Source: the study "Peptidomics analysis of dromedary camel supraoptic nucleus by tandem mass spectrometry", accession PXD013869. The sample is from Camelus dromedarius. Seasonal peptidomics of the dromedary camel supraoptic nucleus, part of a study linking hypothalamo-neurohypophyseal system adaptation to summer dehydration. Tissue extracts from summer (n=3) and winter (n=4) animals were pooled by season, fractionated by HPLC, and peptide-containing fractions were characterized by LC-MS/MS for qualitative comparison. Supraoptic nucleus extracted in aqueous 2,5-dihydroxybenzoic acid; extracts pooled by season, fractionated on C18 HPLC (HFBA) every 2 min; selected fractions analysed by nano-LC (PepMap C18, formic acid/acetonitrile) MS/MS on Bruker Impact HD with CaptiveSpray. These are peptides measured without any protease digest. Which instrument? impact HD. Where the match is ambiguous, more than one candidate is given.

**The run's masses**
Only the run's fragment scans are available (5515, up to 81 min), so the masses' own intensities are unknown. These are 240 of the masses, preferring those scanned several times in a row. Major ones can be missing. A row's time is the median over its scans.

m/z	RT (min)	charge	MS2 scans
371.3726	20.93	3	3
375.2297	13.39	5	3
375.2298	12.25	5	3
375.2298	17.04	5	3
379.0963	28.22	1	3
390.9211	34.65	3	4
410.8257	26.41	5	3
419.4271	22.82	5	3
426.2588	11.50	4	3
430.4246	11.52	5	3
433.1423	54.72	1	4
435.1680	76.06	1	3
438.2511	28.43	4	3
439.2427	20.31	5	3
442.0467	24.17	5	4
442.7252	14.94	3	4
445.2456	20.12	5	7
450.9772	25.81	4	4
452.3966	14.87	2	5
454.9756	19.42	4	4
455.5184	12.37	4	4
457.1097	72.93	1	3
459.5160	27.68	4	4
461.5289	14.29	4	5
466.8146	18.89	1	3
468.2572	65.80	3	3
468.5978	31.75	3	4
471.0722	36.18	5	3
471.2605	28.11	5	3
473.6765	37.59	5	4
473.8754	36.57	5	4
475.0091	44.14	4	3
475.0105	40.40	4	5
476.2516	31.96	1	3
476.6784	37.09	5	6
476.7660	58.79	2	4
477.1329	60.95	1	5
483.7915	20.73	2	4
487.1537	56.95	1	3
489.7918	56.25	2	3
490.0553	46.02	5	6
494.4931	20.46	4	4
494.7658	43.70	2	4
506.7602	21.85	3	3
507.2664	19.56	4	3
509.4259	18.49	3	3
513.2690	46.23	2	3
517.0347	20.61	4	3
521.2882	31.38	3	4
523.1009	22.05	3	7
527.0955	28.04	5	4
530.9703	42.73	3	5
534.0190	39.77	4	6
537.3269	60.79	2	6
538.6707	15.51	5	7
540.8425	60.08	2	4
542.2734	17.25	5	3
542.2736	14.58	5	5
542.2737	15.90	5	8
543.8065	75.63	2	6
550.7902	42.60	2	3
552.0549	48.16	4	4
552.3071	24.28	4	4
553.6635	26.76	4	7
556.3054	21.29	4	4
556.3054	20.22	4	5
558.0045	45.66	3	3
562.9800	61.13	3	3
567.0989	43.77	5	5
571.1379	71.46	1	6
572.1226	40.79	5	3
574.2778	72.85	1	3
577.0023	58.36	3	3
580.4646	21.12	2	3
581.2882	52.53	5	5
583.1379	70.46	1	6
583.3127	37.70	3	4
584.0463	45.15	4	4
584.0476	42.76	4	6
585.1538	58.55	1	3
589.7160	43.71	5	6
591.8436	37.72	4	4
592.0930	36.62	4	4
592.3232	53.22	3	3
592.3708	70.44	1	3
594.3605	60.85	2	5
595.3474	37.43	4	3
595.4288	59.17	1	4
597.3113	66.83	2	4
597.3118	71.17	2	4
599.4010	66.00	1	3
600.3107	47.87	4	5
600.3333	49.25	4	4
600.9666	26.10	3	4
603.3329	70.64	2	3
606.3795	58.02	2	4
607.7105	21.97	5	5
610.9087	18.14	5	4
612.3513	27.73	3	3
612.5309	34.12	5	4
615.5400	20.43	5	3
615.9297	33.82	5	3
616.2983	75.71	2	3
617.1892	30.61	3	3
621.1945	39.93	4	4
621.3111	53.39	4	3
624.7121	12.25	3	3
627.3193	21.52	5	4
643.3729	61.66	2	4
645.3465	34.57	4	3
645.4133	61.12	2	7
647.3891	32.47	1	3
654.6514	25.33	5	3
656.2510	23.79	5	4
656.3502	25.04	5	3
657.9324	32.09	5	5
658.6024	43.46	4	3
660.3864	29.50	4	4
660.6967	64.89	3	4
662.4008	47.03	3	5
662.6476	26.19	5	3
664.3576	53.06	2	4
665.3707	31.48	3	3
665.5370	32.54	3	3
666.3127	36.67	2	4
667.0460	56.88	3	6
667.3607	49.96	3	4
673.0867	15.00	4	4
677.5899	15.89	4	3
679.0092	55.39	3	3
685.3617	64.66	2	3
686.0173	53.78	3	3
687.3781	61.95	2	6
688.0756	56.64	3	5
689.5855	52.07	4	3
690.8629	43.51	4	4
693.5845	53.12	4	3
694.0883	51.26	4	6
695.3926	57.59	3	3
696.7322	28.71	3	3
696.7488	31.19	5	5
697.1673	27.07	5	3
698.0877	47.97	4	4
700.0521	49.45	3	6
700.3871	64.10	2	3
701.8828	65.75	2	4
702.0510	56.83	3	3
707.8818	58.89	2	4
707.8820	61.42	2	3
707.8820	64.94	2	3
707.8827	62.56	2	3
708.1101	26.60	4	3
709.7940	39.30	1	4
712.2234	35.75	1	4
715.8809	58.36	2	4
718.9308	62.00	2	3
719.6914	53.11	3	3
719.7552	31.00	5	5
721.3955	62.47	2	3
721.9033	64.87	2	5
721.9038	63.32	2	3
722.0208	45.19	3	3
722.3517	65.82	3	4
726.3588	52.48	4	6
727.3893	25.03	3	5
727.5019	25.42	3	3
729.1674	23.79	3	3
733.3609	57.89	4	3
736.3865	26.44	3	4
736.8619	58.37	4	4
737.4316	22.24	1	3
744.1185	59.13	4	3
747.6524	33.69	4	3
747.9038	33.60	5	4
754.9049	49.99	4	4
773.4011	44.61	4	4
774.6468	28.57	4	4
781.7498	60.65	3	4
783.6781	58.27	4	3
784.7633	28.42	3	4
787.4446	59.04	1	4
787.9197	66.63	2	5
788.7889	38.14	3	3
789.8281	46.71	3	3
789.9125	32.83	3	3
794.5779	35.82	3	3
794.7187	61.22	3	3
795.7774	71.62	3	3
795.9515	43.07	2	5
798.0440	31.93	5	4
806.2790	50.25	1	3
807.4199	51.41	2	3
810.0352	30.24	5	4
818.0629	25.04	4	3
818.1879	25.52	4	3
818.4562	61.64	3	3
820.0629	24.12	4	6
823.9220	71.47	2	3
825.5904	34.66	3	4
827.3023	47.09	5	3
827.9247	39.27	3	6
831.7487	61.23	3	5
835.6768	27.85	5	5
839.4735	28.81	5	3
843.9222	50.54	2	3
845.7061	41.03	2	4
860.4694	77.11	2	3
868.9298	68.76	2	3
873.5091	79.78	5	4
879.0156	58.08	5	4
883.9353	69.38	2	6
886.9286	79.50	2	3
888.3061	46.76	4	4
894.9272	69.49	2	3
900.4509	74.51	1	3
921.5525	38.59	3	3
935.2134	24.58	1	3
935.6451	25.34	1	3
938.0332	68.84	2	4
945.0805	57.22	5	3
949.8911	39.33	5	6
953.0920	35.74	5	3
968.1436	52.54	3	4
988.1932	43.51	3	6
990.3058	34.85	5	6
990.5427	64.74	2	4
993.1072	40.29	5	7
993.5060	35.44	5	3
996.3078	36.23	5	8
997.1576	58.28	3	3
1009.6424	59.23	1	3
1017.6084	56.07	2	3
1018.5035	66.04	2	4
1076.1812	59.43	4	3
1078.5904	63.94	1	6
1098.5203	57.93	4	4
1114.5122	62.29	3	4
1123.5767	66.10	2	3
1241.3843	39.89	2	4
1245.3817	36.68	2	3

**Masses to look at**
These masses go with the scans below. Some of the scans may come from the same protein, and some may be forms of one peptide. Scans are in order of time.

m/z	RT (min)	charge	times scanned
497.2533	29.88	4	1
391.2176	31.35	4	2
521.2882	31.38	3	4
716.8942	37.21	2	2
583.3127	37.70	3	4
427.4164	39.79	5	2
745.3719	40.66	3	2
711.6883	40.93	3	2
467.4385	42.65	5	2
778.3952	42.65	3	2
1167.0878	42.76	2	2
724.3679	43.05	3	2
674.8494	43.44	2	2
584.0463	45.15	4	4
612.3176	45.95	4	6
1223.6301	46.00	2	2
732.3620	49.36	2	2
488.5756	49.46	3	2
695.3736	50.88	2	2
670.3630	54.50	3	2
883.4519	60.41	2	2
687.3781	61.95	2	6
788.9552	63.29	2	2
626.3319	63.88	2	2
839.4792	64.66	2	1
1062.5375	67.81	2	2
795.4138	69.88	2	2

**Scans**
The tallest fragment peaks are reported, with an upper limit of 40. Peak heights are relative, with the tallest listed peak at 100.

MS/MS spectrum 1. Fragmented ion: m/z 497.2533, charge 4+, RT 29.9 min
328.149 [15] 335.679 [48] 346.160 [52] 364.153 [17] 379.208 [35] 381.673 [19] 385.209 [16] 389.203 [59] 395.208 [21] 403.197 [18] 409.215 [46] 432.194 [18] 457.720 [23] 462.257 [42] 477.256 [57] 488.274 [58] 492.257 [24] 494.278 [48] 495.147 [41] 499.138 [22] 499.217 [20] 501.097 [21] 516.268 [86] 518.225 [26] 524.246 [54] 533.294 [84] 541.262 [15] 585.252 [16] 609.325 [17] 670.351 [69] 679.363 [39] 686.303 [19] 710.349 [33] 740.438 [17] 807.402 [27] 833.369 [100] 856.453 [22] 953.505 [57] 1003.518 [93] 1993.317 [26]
Possible peptides: {"VAAHHPGDFTPSVHASLDK": "90%"}
Source protein: Hemoglobin subunit alpha (HBA, P63106) (or a close relative)
Fragment annotation:
- 516.268: b5
- 533.294: y5
- 488.274: a5
- 477.256: y9++
- 953.505: y9
- 346.160: internal AHH
- 335.679: b7++
- 462.257: y4
- 379.208: b4
- 518.225: internal PGDFT
- 492.257: internal PSVHA
- 457.720: b9-H2O++
- 856.453: y8
- 364.153: internal DFT
- 385.209: y7++

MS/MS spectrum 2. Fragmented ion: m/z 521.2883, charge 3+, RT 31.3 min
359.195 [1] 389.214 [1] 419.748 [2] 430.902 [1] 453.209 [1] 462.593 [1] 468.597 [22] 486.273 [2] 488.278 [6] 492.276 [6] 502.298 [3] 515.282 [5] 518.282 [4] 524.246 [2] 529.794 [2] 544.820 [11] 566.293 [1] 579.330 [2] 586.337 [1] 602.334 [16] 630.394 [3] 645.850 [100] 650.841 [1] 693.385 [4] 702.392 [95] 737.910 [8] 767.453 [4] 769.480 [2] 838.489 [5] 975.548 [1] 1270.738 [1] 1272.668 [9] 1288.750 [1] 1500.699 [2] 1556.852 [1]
Possible peptides: {"SALSDLHAHKLRVD": "99%"}
Source protein: Hemoglobin subunit alpha (HBA, P63106) (or a close relative)
Fragment annotation:
- 645.850: y11++
- 702.392: y12++
- 468.597: y12+++
- 602.334: y10++
- 544.820: y9++
- 737.910: y13++
- 492.276: y13+++
- 488.278: y8++
- 515.282: prec-H2O+++
- 838.489: y7
- 767.453: y6
- 693.385: y12-H2O++
- 630.394: y5
- 502.298: y4
- 419.748: y7++
- 453.209: internal SDLH
- 975.548: y8
- 389.214: y3
- 430.902: y11+++
- 359.195: b4

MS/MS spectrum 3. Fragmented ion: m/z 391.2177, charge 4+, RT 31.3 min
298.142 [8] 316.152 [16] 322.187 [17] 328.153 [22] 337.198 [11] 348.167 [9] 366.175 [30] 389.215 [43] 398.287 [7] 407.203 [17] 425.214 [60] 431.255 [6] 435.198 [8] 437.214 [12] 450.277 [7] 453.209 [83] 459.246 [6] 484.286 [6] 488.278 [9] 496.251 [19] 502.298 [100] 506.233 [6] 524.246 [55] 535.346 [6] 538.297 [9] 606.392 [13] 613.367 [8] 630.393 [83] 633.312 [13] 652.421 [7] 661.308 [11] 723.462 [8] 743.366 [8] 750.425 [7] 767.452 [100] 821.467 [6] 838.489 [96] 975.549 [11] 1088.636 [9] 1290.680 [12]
Same neutral mass as scan 2, in a different charge state and at about the same time. The peaks in common include that scan's y3, y4, y5, y6, y7, y8 and y8++.
Possible peptides: {"SALSDLHAHKLRVD": "99%"}
Source protein: Hemoglobin subunit alpha (HBA, P63106) (or a close relative)
Fragment annotation:
- 502.298: y4
- 767.452: y6
- 838.489: y7
- 453.209: internal SDLH
- 630.393: y5
- 389.215: y3
- 366.175: internal DLH
- 322.187: internal LHA
- 316.152: internal LSD
- 437.214: internal DLHA
- 1290.680: y11
- 337.198: internal AHK
- 975.549: y8
- 488.278: y8++
- 1088.636: y9
- 613.367: y5-NH3
- 298.142: internal LSD-H2O
- 750.425: y6-NH3
- 398.287: internal KLR
- 484.286: y4-H2O
- 821.467: y7-NH3
- 459.246: internal LHAH
- 535.346: internal HKLR

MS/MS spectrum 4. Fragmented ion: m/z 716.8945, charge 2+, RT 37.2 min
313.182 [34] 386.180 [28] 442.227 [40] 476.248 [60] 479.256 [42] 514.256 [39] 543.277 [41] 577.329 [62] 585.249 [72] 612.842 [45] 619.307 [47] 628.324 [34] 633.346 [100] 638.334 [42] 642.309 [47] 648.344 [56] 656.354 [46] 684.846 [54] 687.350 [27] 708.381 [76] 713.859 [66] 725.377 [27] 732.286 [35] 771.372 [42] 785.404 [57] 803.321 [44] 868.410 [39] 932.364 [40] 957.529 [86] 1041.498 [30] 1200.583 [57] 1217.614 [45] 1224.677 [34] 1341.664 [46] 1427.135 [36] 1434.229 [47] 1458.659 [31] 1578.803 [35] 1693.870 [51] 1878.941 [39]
Possible peptides: {"HAHKLRVDPVNF": "90%"}
Source protein: Hemoglobin subunit alpha (HBA, P63106) (or a close relative)
Fragment annotation:
- 957.529: b8
- 708.381: prec-NH3++
- 577.329: b10++
- 476.248: y4
- 612.842: y10++
- 1224.677: y10

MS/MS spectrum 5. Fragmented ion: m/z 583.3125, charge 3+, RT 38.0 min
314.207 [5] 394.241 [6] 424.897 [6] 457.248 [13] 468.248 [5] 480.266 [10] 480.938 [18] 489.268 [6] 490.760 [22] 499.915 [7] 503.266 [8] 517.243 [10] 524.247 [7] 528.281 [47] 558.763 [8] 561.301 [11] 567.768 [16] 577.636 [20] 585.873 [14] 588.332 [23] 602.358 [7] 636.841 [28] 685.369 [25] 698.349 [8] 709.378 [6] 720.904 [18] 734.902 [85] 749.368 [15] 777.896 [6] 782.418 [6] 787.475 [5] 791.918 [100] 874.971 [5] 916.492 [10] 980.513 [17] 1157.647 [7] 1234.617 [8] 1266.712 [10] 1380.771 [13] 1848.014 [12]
Possible peptides: {"SDLHAHKLRVDPVNF": "99%"}
Source protein: Hemoglobin subunit alpha (HBA, P63106) (or a close relative)
Fragment annotation:
- 791.918: b14++
- 734.902: b13++
- 636.841: b11++
- 685.369: b12++
- 577.636: prec-NH3+++
- 480.266: y8++
- 524.247: b5
- 1157.647: b10

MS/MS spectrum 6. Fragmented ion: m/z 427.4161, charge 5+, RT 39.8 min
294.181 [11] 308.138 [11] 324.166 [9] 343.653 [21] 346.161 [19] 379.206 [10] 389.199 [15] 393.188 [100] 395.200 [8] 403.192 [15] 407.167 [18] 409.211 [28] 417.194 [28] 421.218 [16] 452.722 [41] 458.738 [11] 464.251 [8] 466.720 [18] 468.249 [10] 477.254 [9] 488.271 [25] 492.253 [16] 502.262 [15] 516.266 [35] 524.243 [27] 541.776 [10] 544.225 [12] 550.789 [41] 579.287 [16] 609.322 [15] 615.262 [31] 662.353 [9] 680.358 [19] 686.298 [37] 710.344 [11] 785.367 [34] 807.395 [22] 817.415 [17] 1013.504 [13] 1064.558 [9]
Relative to scan 1, the neutral mass is about 147.06 Da heavier. Recurring here: that scan's b4 and b5. Moved by the same mass, divided by the ion's charge: scan 1's y4 to 609.322 (y5 here), y5 to 680.358 (y6 here), y9++ to 550.789 (y10++ here).
Possible peptides: {"VAAHHPGDFTPSVHASLDKF": "99%"}
Source protein: Hemoglobin subunit alpha (HBA, P63106) (or a close relative)
Fragment annotation:
- 393.188: b8++
- 550.789: y10++
- 516.266: b5
- 785.367: b8
- 409.211: y3
- 488.271: a5
- 680.358: y6
- 346.161: internal AHH
- 407.167: internal HPGD
- 466.720: b9++
- 817.415: y7
- 492.253: internal PSVHA
- 421.218: internal PSVH
- 579.287: internal PSVHAS
- 502.262: y9++
- 609.322: y5
- 294.181: y2
- 379.206: b4
- 324.166: internal SVH
- 662.353: y6-H2O
- 395.200: internal SVHA

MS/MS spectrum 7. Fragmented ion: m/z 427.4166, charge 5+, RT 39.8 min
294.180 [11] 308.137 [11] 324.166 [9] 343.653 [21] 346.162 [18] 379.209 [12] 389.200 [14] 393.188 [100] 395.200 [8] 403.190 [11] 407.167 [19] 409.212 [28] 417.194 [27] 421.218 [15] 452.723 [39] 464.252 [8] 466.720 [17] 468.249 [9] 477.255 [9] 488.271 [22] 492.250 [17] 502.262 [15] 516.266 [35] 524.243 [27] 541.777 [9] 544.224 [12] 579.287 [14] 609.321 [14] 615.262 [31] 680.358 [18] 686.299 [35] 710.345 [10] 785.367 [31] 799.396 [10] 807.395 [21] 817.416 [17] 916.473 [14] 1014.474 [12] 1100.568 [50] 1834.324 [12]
Same precursor as scan 6 and at about the same time. Shared peaks include that scan's b8, b8++, b9++, y2, y5, y6, y7 and y9++.
Possible peptides: {"VAAHHPGDFTPSVHASLDKF": "99%"}
Source protein: Hemoglobin subunit alpha (HBA, P63106) (or a close relative)
Fragment annotation:
- 393.188: b8++
- 1100.568: y10
- 516.266: b5
- 785.367: b8
- 488.271: a5
- 407.167: internal HPGD
- 680.358: y6
- 346.162: internal AHH
- 817.416: y7
- 466.720: b9++
- 502.262: y9++
- 421.218: internal PSVH
- 609.321: y5
- 579.287: internal PSVHAS
- 379.209: b4
- 294.180: y2
- 324.166: internal SVH
- 395.200: internal SVHA

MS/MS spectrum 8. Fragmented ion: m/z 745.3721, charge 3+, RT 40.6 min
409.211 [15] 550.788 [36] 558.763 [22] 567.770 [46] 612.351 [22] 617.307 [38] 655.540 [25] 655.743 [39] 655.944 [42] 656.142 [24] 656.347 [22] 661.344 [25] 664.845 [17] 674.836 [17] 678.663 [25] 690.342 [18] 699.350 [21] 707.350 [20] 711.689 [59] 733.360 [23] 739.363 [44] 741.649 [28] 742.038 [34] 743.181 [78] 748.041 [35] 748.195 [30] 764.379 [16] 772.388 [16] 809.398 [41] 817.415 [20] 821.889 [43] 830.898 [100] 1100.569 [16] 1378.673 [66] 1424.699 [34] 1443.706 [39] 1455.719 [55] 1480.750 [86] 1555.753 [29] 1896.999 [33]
Relative to scan 7, the neutral mass is about 101.05 Da heavier. Shared peaks include that scan's y7 and y10. Shifted by that mass: that scan's b5 to 617.307 (b6 here).
Possible peptides: {"TVAAHHPGDFTPSVHASLDKF": "90%"}
Source protein: Hemoglobin subunit alpha (HBA, P63106) (or a close relative)
Fragment annotation:
- 711.689: y20+++
- 567.770: b11++
- 739.363: prec-H2O+++
- 809.398: y15++
- 617.307: b6
- 550.788: y10++
- 678.663: y19+++
- 558.763: b11-H2O++
- 817.415: y7
- 674.836: y12++
- 1100.569: y10
- 409.211: y3

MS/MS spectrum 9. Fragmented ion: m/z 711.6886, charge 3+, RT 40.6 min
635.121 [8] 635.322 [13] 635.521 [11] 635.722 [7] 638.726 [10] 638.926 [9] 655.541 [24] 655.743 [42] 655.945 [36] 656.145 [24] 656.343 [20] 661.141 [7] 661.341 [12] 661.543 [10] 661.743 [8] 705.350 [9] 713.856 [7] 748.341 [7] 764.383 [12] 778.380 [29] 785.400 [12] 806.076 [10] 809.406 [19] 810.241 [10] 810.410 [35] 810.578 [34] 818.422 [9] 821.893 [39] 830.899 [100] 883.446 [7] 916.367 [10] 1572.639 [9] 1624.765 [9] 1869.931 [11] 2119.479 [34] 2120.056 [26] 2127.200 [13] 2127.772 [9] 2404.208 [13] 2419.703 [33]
Possible peptides: {"VAAHHPGDFTPSVHASLDKF": "60%"}
Source protein: Hemoglobin subunit alpha (HBA, P63106) (or a close relative), if the peptide is right
Fragment annotation:
- 809.406: y15++

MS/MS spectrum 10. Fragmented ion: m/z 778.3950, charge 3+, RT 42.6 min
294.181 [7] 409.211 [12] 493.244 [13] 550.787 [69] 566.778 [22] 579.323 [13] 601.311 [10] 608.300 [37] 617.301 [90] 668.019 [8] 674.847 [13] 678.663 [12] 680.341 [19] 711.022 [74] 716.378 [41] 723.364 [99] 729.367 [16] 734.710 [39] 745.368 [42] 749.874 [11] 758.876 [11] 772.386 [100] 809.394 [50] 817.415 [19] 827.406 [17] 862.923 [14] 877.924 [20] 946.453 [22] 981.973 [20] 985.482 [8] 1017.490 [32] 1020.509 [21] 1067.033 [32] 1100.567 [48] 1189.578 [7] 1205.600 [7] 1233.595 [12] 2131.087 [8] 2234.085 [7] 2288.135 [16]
Compared with scan 8, this peptide measures about 99.07 Da heavier. The peaks in common include that scan's y7, y10, y10++, y12++, y15++ and y19+++. Shifted by that mass, divided by the ion's charge: that scan's b6 to 716.378 (b7 here), b11++ to 617.301 (b12++ here).
Possible peptides: {"VTVAAHHPGDFTPSVHASLDKF": "99%"}
Source protein: Hemoglobin subunit alpha (HBA, P63106) (or a close relative)
Fragment annotation:
- 772.386: prec-H2O+++
- 617.301: b12++
- 550.787: y10++
- 809.394: y15++
- 1100.567: y10
- 745.368: y21+++
- 716.378: b7
- 608.300: b12-H2O++
- 1017.490: y19++
- 1067.033: y20++
- 566.778: b11++
- 946.453: y17++
- 877.924: y16++
- 981.973: y18++
- 817.415: y7
- 827.406: b16++
- 862.923: b17++
- 579.323: b6
- 493.244: b10++
- 674.847: y12++
- 678.663: y19+++
- 1233.595: b12
- 749.874: b15-H2O++
- 758.876: b15++
- 601.311: y11++
- 985.482: b10
- 2234.085: y21
- 294.181: y2
- 1205.600: a12

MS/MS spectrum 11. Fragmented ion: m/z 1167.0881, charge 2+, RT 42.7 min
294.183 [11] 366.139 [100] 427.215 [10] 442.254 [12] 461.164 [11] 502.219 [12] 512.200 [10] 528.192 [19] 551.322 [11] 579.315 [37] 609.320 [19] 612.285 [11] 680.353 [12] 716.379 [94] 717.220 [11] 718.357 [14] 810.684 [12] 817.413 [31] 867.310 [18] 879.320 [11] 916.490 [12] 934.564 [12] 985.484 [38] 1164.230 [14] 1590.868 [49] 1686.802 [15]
The same neutral mass as scan 10, at another charge and at about the same time. Recurring here: that scan's b6, b7, b10, y2 and y7.
Possible peptides: {"VTVAAHHPGDFTPSVHASLDKF": "90%"}
Source protein: Hemoglobin subunit alpha (HBA, P63106) (or a close relative)
Fragment annotation:
- 716.379: b7
- 985.484: b10
- 579.315: b6
- 817.413: y7
- 609.320: y5
- 916.490: y8
- 680.353: y6
- 551.322: a6
- 294.183: y2

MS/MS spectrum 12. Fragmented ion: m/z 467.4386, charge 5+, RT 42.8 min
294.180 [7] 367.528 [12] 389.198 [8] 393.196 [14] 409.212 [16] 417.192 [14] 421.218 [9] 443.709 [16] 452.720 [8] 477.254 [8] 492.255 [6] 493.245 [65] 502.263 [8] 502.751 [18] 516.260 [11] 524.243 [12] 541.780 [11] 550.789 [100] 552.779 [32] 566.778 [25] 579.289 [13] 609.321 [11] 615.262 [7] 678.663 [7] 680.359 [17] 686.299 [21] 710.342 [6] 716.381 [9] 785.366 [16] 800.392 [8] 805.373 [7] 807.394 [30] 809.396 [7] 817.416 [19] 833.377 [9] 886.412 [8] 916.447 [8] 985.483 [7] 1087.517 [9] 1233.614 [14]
The same neutral mass as scan 11, in a different charge state and at about the same time. Shared peaks include that scan's b7, b10, y2, y5, y6 and y7.
Possible peptides: {"VTVAAHHPGDFTPSVHASLDKF": "99%"}
Source protein: Hemoglobin subunit alpha (HBA, P63106) (or a close relative)
Fragment annotation:
- 550.789: y10++
- 493.245: b10++
- 566.778: b11++
- 817.416: y7
- 680.359: y6
- 579.289: internal PSVHAS
- 367.528: y10+++
- 609.321: y5
- 541.780: y10-H2O++
- 716.381: b7
- 421.218: internal PSVH
- 502.263: y9++
- 800.392: y7-NH3
- 678.663: y19+++
- 985.483: b10
- 809.396: y15++
- 294.180: y2
- 492.255: internal PSVHA

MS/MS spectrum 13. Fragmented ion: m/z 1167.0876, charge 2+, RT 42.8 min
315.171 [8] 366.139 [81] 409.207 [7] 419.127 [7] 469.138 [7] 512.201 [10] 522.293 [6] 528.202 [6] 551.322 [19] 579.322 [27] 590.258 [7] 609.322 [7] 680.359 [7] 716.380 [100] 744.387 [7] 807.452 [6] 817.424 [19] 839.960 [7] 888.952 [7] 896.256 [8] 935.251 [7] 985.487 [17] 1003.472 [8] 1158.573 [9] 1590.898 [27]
Same precursor as scan 11 and at about the same time. The peaks in common include scan 11's b6, b7, b10, y5, y6 and y7.
Possible peptides: {"VTVAAHHPGDFTPSVHASLDKF": "90%"}
Source protein: Hemoglobin subunit alpha (HBA, P63106) (or a close relative)
Fragment annotation:
- 716.380: b7
- 579.322: b6
- 817.424: y7
- 985.487: b10
- 1158.573: prec-NH3++
- 409.207: y3
- 680.359: y6
- 609.322: y5
- 522.293: y4

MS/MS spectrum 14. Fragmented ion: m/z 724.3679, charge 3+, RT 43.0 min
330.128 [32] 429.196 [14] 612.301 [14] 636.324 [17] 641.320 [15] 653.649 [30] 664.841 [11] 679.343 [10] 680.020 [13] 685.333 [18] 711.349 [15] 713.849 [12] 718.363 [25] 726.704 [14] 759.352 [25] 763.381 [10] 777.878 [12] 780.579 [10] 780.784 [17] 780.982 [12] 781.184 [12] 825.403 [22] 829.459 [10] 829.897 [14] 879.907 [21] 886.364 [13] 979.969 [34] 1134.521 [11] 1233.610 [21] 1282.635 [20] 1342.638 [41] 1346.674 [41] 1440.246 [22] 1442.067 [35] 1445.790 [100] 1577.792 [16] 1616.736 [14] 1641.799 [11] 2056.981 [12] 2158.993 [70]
Possible peptides: {"LVTVAAHHPGDFTPSVHASLD": "90%"}
Source protein: Hemoglobin subunit alpha (HBA, P63106) (or a close relative)
Fragment annotation:
- 1346.674: b13
- 979.969: y19++
- 653.649: y19+++
- 718.363: prec-H2O+++
- 825.403: y8
- 879.907: y17++
- 641.320: y6
- 1616.736: y15
- 429.196: internal HHPG
- 664.841: b13-H2O++
- 829.459: b8

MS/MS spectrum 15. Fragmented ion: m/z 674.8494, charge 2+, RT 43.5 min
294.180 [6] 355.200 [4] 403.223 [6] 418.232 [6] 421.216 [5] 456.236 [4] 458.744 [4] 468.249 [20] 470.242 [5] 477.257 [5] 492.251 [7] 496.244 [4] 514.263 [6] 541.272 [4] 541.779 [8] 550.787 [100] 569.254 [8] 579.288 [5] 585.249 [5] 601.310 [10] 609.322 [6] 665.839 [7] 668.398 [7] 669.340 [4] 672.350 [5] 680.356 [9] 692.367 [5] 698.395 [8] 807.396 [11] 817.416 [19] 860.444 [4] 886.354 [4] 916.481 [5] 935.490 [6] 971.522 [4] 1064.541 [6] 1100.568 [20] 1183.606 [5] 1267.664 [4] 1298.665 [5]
Relative to scan 6, this peptide measures about 784.36 Da lighter. Recurring here: that scan's y2, y5, y6, y7 and y10++.
Possible peptides: {"FTPSVHASLDKF": "99%"}
Source protein: Hemoglobin subunit alpha (HBA, P63106) (or a close relative)
Fragment annotation:
- 550.787: y10++
- 1100.568: y10
- 817.416: y7
- 601.310: y11++
- 680.356: y6
- 541.779: y10-H2O++
- 665.839: prec-H2O++
- 492.251: internal PSVHA
- 609.322: y5
- 294.180: y2
- 514.263: b5-H2O
- 421.216: internal PSVH
- 579.288: internal PSVHAS
- 1183.606: b11
- 916.481: y8
- 458.744: y8++

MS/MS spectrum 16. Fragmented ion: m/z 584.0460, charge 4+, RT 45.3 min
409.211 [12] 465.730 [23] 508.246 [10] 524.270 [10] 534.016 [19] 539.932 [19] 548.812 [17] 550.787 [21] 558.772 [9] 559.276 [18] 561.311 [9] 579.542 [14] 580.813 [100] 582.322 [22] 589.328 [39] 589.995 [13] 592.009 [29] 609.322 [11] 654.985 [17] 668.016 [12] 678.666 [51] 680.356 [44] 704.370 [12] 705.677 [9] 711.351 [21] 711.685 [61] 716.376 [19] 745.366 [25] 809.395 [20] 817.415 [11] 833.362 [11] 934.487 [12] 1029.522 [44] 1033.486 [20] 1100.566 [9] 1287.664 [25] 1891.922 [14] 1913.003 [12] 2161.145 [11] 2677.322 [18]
Same neutral mass as scan 12, in a different charge state, but 3 min later. Recurring here: that scan's b7, y5, y6, y7, y10++, y15++ and y19+++.
Possible peptides: {"VTVAAHHPGDFTPSVHASLDKF": "99%"}
Source protein: Hemoglobin subunit alpha (HBA, P63106) (or a close relative)
Fragment annotation:
- 711.685: y20+++
- 678.666: y19+++
- 680.356: y6
- 745.366: y21+++
- 550.787: y10++
- 809.395: y15++
- 539.932: y15+++
- 716.376: b7
- 534.016: y20++++
- 559.276: y21++++
- 654.985: y18+++
- 579.542: prec-H2O++++
- 409.211: y3
- 817.415: y7
- 609.322: y5
- 1100.566: y10
- 561.311: b6-H2O

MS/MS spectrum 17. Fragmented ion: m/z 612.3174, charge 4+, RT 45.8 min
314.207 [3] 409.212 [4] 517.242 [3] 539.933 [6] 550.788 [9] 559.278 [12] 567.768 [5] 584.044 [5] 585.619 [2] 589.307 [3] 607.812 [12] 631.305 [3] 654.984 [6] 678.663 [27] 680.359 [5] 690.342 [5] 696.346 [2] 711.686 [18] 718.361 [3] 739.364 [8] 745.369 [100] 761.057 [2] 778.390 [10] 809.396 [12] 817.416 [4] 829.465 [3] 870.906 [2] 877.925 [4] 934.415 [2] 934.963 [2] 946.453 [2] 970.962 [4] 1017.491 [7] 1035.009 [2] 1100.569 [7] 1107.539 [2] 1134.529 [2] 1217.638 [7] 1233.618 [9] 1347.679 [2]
Compared with scan 10, this peptide measures about 113.08 Da heavier. The peaks in common include that scan's y10, y10++, y15++, y16++, y17++, y19++, y19+++ and y21+++. Moved by the same mass: that scan's b7 to 829.465 (b8 here).
Possible peptides: {"LVTVAAHHPGDFTPSVHASLDKF": "99%"}
Source protein: Hemoglobin subunit alpha (HBA, P63106) (or a close relative)
Fragment annotation:
- 745.369: y21+++
- 678.663: y19+++
- 711.686: y20+++
- 559.278: y21++++
- 809.396: y15++
- 607.812: prec-H2O++++
- 778.390: y22+++
- 550.788: y10++
- 1100.569: y10
- 1017.491: y19++
- 539.933: y15+++
- 654.984: y18+++
- 680.359: y6
- 584.044: y22++++
- 817.416: y7
- 877.925: y16++
- 631.305: y17+++
- 718.361: b21+++
- 314.207: b3
- 829.465: b8
- 946.453: y17++
- 585.619: y16+++
- 761.057: b22+++

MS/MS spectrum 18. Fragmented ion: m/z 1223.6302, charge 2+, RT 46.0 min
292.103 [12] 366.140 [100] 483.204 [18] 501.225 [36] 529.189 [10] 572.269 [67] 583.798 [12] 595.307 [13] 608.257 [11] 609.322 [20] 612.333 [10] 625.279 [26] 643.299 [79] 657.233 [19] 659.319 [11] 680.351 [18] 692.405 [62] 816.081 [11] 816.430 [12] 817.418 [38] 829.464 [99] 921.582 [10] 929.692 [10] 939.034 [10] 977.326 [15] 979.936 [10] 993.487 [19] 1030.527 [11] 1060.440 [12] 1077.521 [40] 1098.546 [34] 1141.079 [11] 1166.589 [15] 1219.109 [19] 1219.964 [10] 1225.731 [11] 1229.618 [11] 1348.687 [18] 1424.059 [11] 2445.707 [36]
Same neutral mass as scan 17, in a different charge state and at about the same time. The peaks in common include scan 17's b8, y6 and y7.
Possible peptides: {"LVTVAAHHPGDFTPSVHASLDKF": "90%"}
Source protein: Hemoglobin subunit alpha (HBA, P63106) (or a close relative)
Fragment annotation:
- 829.464: b8
- 692.405: b7
- 817.418: y7
- 609.322: y5
- 1348.687: y12
- 680.351: y6
- 1141.079: b22++

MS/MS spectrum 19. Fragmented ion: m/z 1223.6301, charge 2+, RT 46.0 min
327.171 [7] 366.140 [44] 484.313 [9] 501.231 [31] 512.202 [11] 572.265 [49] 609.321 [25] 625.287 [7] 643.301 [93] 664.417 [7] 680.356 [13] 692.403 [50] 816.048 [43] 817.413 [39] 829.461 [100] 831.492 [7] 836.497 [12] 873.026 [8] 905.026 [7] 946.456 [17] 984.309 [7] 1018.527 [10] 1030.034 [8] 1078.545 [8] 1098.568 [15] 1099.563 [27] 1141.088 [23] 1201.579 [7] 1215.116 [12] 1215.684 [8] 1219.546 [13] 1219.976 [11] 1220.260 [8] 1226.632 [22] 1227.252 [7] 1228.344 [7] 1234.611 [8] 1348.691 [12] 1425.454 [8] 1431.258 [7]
Same precursor as scan 18 and at about the same time. The peaks in common include that scan's b7, b8, b22++, y5, y6, y7 and y12.
Possible peptides: {"LVTVAAHHPGDFTPSVHASLDKF": "90%"}
Source protein: Hemoglobin subunit alpha (HBA, P63106) (or a close relative)
Fragment annotation:
- 829.461: b8
- 692.403: b7
- 817.413: y7
- 609.321: y5
- 1141.088: b22++
- 946.456: y17++
- 1098.568: b11
- 680.356: y6
- 1215.116: prec-NH3++
- 1348.691: y12
- 484.313: b5

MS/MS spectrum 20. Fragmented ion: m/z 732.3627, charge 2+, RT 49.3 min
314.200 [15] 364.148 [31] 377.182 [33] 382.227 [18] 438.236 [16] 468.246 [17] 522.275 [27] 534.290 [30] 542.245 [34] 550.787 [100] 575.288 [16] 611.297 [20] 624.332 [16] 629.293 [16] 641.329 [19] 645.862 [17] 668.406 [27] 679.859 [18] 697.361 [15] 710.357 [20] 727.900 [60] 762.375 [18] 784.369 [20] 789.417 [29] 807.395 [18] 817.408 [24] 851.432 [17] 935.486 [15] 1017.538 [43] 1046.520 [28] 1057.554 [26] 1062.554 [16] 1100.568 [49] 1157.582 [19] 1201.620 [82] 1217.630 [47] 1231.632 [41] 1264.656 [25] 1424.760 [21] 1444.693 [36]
Relative to scan 15, the neutral mass is about 115.03 Da heavier. Recurring here: scan 15's y7, y10 and y10++.
Possible peptides: {"DFTPSVHASLDKF": "90%"}
Source protein: Hemoglobin subunit alpha (HBA, P63106) (or a close relative)
Fragment annotation:
- 550.787: y10++
- 1201.620: y11
- 1100.568: y10
- 364.148: b3
- 817.408: y7
- 784.369: b7
- 629.293: b6-H2O

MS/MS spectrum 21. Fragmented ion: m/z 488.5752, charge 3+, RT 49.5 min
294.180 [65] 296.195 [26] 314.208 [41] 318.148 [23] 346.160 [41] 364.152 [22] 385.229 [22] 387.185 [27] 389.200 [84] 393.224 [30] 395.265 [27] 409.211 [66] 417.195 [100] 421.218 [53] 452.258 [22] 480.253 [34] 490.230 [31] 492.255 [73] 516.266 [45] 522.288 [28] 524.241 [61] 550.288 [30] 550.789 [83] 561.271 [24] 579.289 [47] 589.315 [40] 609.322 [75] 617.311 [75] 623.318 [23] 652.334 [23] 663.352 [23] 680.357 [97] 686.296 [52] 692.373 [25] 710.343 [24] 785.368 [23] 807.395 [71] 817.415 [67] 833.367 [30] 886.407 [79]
The same neutral mass as scan 20, at another charge and at about the same time. Recurring here: scan 20's b3, y7 and y10++.
Possible peptides: {"DFTPSVHASLDKF": "99%"}
Source protein: Hemoglobin subunit alpha (HBA, P63106) (or a close relative)
Fragment annotation:
- 680.357: y6
- 550.789: y10++
- 609.322: y5
- 492.255: internal PSVHA
- 817.415: y7
- 409.211: y3
- 294.180: y2
- 421.218: internal PSVH
- 579.289: internal PSVHAS
- 522.288: y4
- 387.185: internal ASLD
- 364.152: b3

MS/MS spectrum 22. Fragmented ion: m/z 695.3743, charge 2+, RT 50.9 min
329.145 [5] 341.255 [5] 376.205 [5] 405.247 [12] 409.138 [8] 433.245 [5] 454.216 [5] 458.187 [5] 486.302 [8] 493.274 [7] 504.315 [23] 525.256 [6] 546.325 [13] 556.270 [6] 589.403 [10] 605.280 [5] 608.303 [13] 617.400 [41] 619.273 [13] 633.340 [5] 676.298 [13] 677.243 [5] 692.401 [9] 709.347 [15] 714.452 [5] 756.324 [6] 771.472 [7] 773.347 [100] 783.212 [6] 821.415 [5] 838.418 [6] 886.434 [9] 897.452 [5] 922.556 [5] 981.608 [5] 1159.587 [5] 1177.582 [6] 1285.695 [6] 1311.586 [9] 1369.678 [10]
Possible peptides: {"VIKYLPGPLQDM(ox)": "50%", "VLKYLPGPLQDM(ox)": "50%"}
Source protein: Complexin-1 (Cadr_000002409, A0A5N4EI57)
Fragment annotation, taking the likeliest candidate:
- 773.347: y7
- 617.400: b5
- 504.315: b4
- 709.347: y7-CH4SO
- 619.273: y5
- 546.325: b10-H2O++
- 676.298: y6
- 608.303: internal PGPLQD
- 405.247: internal IKY
- 589.403: a5
- 886.434: y8
- 486.302: b4-H2O
- 409.138: y3
- 493.274: internal PGPLQ
- 771.472: b7
- 756.324: y7-NH3
- 1177.582: y10
- 981.608: b9
- 1159.587: y10-H2O
- 714.452: b6
- 341.255: b3

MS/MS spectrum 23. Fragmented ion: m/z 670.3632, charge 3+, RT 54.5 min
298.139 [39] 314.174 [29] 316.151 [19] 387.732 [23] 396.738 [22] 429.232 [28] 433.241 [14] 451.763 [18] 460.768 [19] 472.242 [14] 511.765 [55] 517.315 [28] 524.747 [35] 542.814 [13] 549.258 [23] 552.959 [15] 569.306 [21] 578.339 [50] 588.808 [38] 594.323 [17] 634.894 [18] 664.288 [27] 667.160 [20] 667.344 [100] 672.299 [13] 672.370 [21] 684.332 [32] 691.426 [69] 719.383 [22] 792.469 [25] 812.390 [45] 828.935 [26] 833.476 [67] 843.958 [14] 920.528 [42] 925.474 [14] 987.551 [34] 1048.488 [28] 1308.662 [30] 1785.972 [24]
Possible peptides: {"DTVIKYLPGPLQDM(ox)FKK": "50%", "DTVLKYLPGPLQDM(ox)FKK": "50%"}
Source protein: Complexin-1 (Cadr_000002409, A0A5N4EI57)
Fragment annotation, taking the likeliest candidate:
- 833.476: b7
- 511.765: y8++
- 812.390: y6
- 298.139: b3-H2O
- 588.808: y10++
- 987.551: b9
- 684.332: y5
- 429.232: b4
- 569.306: y4
- 316.151: b3
- 925.474: y7
- 542.814: b10++

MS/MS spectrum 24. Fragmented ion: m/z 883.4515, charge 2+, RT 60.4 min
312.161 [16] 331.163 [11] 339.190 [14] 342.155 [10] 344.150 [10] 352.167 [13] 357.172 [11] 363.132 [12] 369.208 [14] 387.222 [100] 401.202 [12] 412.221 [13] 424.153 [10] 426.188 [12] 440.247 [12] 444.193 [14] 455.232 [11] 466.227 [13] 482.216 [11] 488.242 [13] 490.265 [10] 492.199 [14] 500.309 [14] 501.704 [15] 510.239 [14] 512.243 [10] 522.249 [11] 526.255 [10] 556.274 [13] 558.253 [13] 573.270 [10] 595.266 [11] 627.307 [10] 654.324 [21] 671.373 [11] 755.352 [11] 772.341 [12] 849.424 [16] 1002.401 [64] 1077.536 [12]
Possible peptides: {"DALTKAADHLDDLPSAL": "90%"}
Source protein: Hemoglobin subunit alpha (HBA, P63106) (or a close relative)
Fragment annotation:
- 387.222: y4
- 500.309: y5
- 369.208: y4-H2O
- 1077.536: y10-H2O
- 401.202: b4
- 671.373: b7

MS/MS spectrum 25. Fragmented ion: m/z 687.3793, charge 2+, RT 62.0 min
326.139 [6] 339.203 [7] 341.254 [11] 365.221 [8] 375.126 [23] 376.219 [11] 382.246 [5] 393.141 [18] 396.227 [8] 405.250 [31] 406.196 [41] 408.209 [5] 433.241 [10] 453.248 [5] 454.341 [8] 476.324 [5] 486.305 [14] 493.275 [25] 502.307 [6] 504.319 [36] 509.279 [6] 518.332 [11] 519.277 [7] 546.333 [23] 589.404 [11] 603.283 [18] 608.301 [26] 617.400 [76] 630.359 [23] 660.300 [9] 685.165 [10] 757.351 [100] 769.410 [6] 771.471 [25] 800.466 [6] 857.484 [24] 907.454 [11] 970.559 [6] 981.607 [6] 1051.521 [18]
Possible peptides: {"VIKYLPGPLQDM": "50%", "VLKYLPGPLQDM": "50%"}
Source protein: Complexin-1 (Cadr_000002409, A0A5N4EI57)
Fragment annotation, taking the likeliest candidate:
- 757.351: y7
- 617.400: b5
- 504.319: b4
- 405.250: internal IKY
- 608.301: internal PGPLQD
- 493.275: internal PGPLQ
- 771.471: b7
- 375.126: y3-H2O
- 546.333: b10-H2O++
- 393.141: y3
- 603.283: y5
- 486.305: b4-H2O
- 341.254: b3
- 518.332: internal IKYL
- 589.404: a5
- 660.300: y6
- 339.203: internal PLQ
- 981.607: b9
- 476.324: a4

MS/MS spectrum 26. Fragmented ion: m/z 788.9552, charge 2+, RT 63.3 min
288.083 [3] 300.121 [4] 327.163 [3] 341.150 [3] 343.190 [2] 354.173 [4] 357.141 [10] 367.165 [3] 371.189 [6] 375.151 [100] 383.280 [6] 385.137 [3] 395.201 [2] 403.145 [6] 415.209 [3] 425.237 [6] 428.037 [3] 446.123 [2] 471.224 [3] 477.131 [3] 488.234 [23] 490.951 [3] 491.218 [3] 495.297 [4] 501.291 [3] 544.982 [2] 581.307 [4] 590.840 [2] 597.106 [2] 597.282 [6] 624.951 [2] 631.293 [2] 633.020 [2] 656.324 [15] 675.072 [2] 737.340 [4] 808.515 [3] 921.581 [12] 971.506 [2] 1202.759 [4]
Possible peptides: {"RLLPALASVPALPSDG": "90%"}
Source protein: N-acyl-aliphatic-L-amino acid amidohydrolase (Cadr_000020409, A0A5N4CZ11)
Fragment annotation:
- 375.151: y4
- 488.234: y5
- 656.324: y7
- 921.581: b9
- 357.141: y4-H2O
- 383.280: b3
- 300.121: internal PSD
- 1202.759: b12

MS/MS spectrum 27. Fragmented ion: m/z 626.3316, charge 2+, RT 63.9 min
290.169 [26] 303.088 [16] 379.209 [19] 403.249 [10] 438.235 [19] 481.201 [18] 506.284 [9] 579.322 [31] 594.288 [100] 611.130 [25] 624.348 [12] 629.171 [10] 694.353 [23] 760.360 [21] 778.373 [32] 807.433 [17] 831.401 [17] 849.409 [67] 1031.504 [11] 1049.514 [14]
Possible peptides: {"HLDDLPSALSAL": "99%"}
Source protein: Hemoglobin subunit alpha (HBA, P63106) (or a close relative)
Fragment annotation:
- 594.288: b5
- 849.409: b8
- 778.373: b7
- 290.169: y3
- 760.360: b7-H2O
- 481.201: b4
- 831.401: b8-H2O
- 1049.514: b10
- 1031.504: b10-H2O
- 403.249: y4

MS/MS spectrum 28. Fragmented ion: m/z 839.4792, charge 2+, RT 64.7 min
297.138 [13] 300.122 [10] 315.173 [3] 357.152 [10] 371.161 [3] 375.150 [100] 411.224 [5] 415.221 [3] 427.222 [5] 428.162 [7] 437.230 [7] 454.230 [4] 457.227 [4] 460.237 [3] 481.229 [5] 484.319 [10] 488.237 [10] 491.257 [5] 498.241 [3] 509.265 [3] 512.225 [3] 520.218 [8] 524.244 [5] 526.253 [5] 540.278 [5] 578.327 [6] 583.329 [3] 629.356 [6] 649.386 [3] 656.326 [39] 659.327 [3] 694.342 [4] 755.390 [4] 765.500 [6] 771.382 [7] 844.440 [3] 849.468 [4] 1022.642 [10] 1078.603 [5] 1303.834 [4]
Against scan 26, the neutral mass is about 101.05 Da heavier. Recurring here: that scan's y4, y5 and y7. Shifted by that mass: scan 26's b3 to 484.319 (b4 here), b9 to 1022.642 (b10 here), b12 to 1303.834 (b13 here).
Possible peptides: {"TRLLPALASVPALPSDG": "90%"}
Source protein: N-acyl-aliphatic-L-amino acid amidohydrolase (Cadr_000020409, A0A5N4CZ11)
Fragment annotation:
- 375.150: y4
- 656.326: y7
- 484.319: b4
- 300.122: internal PSD
- 488.237: y5
- 1022.642: b10
- 765.500: b7
- 1303.834: b13
- 755.390: y8

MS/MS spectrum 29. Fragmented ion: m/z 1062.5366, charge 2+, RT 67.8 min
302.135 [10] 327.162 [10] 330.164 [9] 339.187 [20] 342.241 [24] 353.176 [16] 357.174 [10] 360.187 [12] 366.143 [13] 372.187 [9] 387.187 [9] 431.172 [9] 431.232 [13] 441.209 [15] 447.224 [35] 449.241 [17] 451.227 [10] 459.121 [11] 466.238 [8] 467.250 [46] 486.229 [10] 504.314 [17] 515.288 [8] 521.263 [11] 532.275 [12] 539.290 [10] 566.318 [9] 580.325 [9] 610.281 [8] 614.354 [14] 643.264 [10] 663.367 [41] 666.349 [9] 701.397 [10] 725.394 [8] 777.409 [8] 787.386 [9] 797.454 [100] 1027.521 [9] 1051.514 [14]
Possible peptides: {"FALDPDKPTNFTNPVYATL": "90%"}
Source protein: Prolow-density lipoprotein receptor-related protein 1 (Cadr_000016564, A0A5N4DH70)
Fragment annotation:
- 467.250: y4
- 663.367: y6
- 447.224: b4
- 449.241: y4-H2O
- 532.275: internal PVYAT
- 787.386: b7
- 566.318: y5
- 777.409: y7

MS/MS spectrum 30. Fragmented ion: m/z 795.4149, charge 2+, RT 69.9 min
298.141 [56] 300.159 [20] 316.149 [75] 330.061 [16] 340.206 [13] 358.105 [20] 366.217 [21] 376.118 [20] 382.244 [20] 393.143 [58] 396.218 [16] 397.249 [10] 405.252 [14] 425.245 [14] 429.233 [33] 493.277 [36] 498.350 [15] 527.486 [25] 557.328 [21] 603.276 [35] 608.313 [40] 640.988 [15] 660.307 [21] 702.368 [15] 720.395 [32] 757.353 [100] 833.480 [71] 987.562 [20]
Possible peptides: {"DTVIKYLPGPLQDM": "50%", "DTVLKYLPGPLQDM": "50%"}
Source protein: Complexin-1 (Cadr_000002409, A0A5N4EI57)
Fragment annotation, taking the likeliest candidate:
- 757.353: y7
- 316.149: b3
- 833.480: b7
- 393.143: y3
- 298.141: b3-H2O
- 493.277: internal PGPLQ
- 603.276: y5
- 429.233: b4
- 720.395: b6
- 557.328: b5
- 660.307: y6
- 376.118: y3-NH3
- 987.562: b9
- 405.252: internal IKY

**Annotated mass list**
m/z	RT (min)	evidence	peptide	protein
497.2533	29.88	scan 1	VAAHHPGDFTPSVHASLDK	HBA (or a close relative)
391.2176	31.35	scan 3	SALSDLHAHKLRVD	HBA (or a close relative)
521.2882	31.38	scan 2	SALSDLHAHKLRVD	HBA (or a close relative)
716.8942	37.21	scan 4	HAHKLRVDPVNF	HBA (or a close relative)
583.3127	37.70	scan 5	SDLHAHKLRVDPVNF	HBA (or a close relative)
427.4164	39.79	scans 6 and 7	VAAHHPGDFTPSVHASLDKF	HBA (or a close relative)
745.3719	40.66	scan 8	TVAAHHPGDFTPSVHASLDKF	HBA (or a close relative)
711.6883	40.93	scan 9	VAAHHPGDFTPSVHASLDKF (uncertain)	HBA (or a close relative), if the peptide is right
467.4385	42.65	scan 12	VTVAAHHPGDFTPSVHASLDKF	HBA (or a close relative)
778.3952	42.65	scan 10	VTVAAHHPGDFTPSVHASLDKF	HBA (or a close relative)
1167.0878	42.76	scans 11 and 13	VTVAAHHPGDFTPSVHASLDKF	HBA (or a close relative)
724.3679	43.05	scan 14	LVTVAAHHPGDFTPSVHASLD	HBA (or a close relative)
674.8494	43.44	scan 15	FTPSVHASLDKF	HBA (or a close relative)
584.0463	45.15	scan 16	VTVAAHHPGDFTPSVHASLDKF	HBA (or a close relative)
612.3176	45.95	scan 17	LVTVAAHHPGDFTPSVHASLDKF	HBA (or a close relative)
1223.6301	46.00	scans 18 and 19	LVTVAAHHPGDFTPSVHASLDKF	HBA (or a close relative)
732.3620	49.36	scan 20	DFTPSVHASLDKF	HBA (or a close relative)
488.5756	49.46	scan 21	DFTPSVHASLDKF	HBA (or a close relative)
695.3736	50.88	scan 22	VIKYLPGPLQDM(ox) (I or L uncertain)	Complexin-1 (A0A5N4EI57)
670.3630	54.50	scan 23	DTVIKYLPGPLQDM(ox)FKK (I or L uncertain)	Complexin-1 (A0A5N4EI57)
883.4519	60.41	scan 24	DALTKAADHLDDLPSAL	HBA (or a close relative)
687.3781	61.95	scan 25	VIKYLPGPLQDM (I or L uncertain)	Complexin-1 (A0A5N4EI57)
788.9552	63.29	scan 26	RLLPALASVPALPSDG	N-acyl-aliphatic-L-amino acid amidohydrolase (A0A5N4CZ11)
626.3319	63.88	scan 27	HLDDLPSALSAL	HBA (or a close relative)
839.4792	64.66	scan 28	TRLLPALASVPALPSDG	N-acyl-aliphatic-L-amino acid amidohydrolase (A0A5N4CZ11)
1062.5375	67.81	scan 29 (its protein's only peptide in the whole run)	FALDPDKPTNFTNPVYATL	Prolow-density lipoprotein receptor-related protein 1 (A0A5N4DH70) (rests on one peptide)
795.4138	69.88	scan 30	DTVIKYLPGPLQDM (I or L uncertain)	Complexin-1 (A0A5N4EI57)

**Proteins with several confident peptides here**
- Scans 1, 2, 3, 4, 5, 6, 7, 8, 10, 11, 12, 13, 14, 15, 16, 17, 18, 19, 20, 21, 24 and 27: 13 peptides of Hemoglobin subunit alpha (HBA, P63106). These scans cover residues 64-98 and 106-128 of its 141 residues. Scan 9 may belong here too.
- Scans 22, 23, 25 and 30: 3 peptides of Complexin-1 (Cadr_000002409, A0A5N4EI57). These scans cover residues 120-136 of its 136 residues.
- Scans 26 and 28: 2 peptides of N-acyl-aliphatic-L-amino acid amidohydrolase (Cadr_000020409, A0A5N4CZ11). These scans cover residues 392-408 of its 408 residues.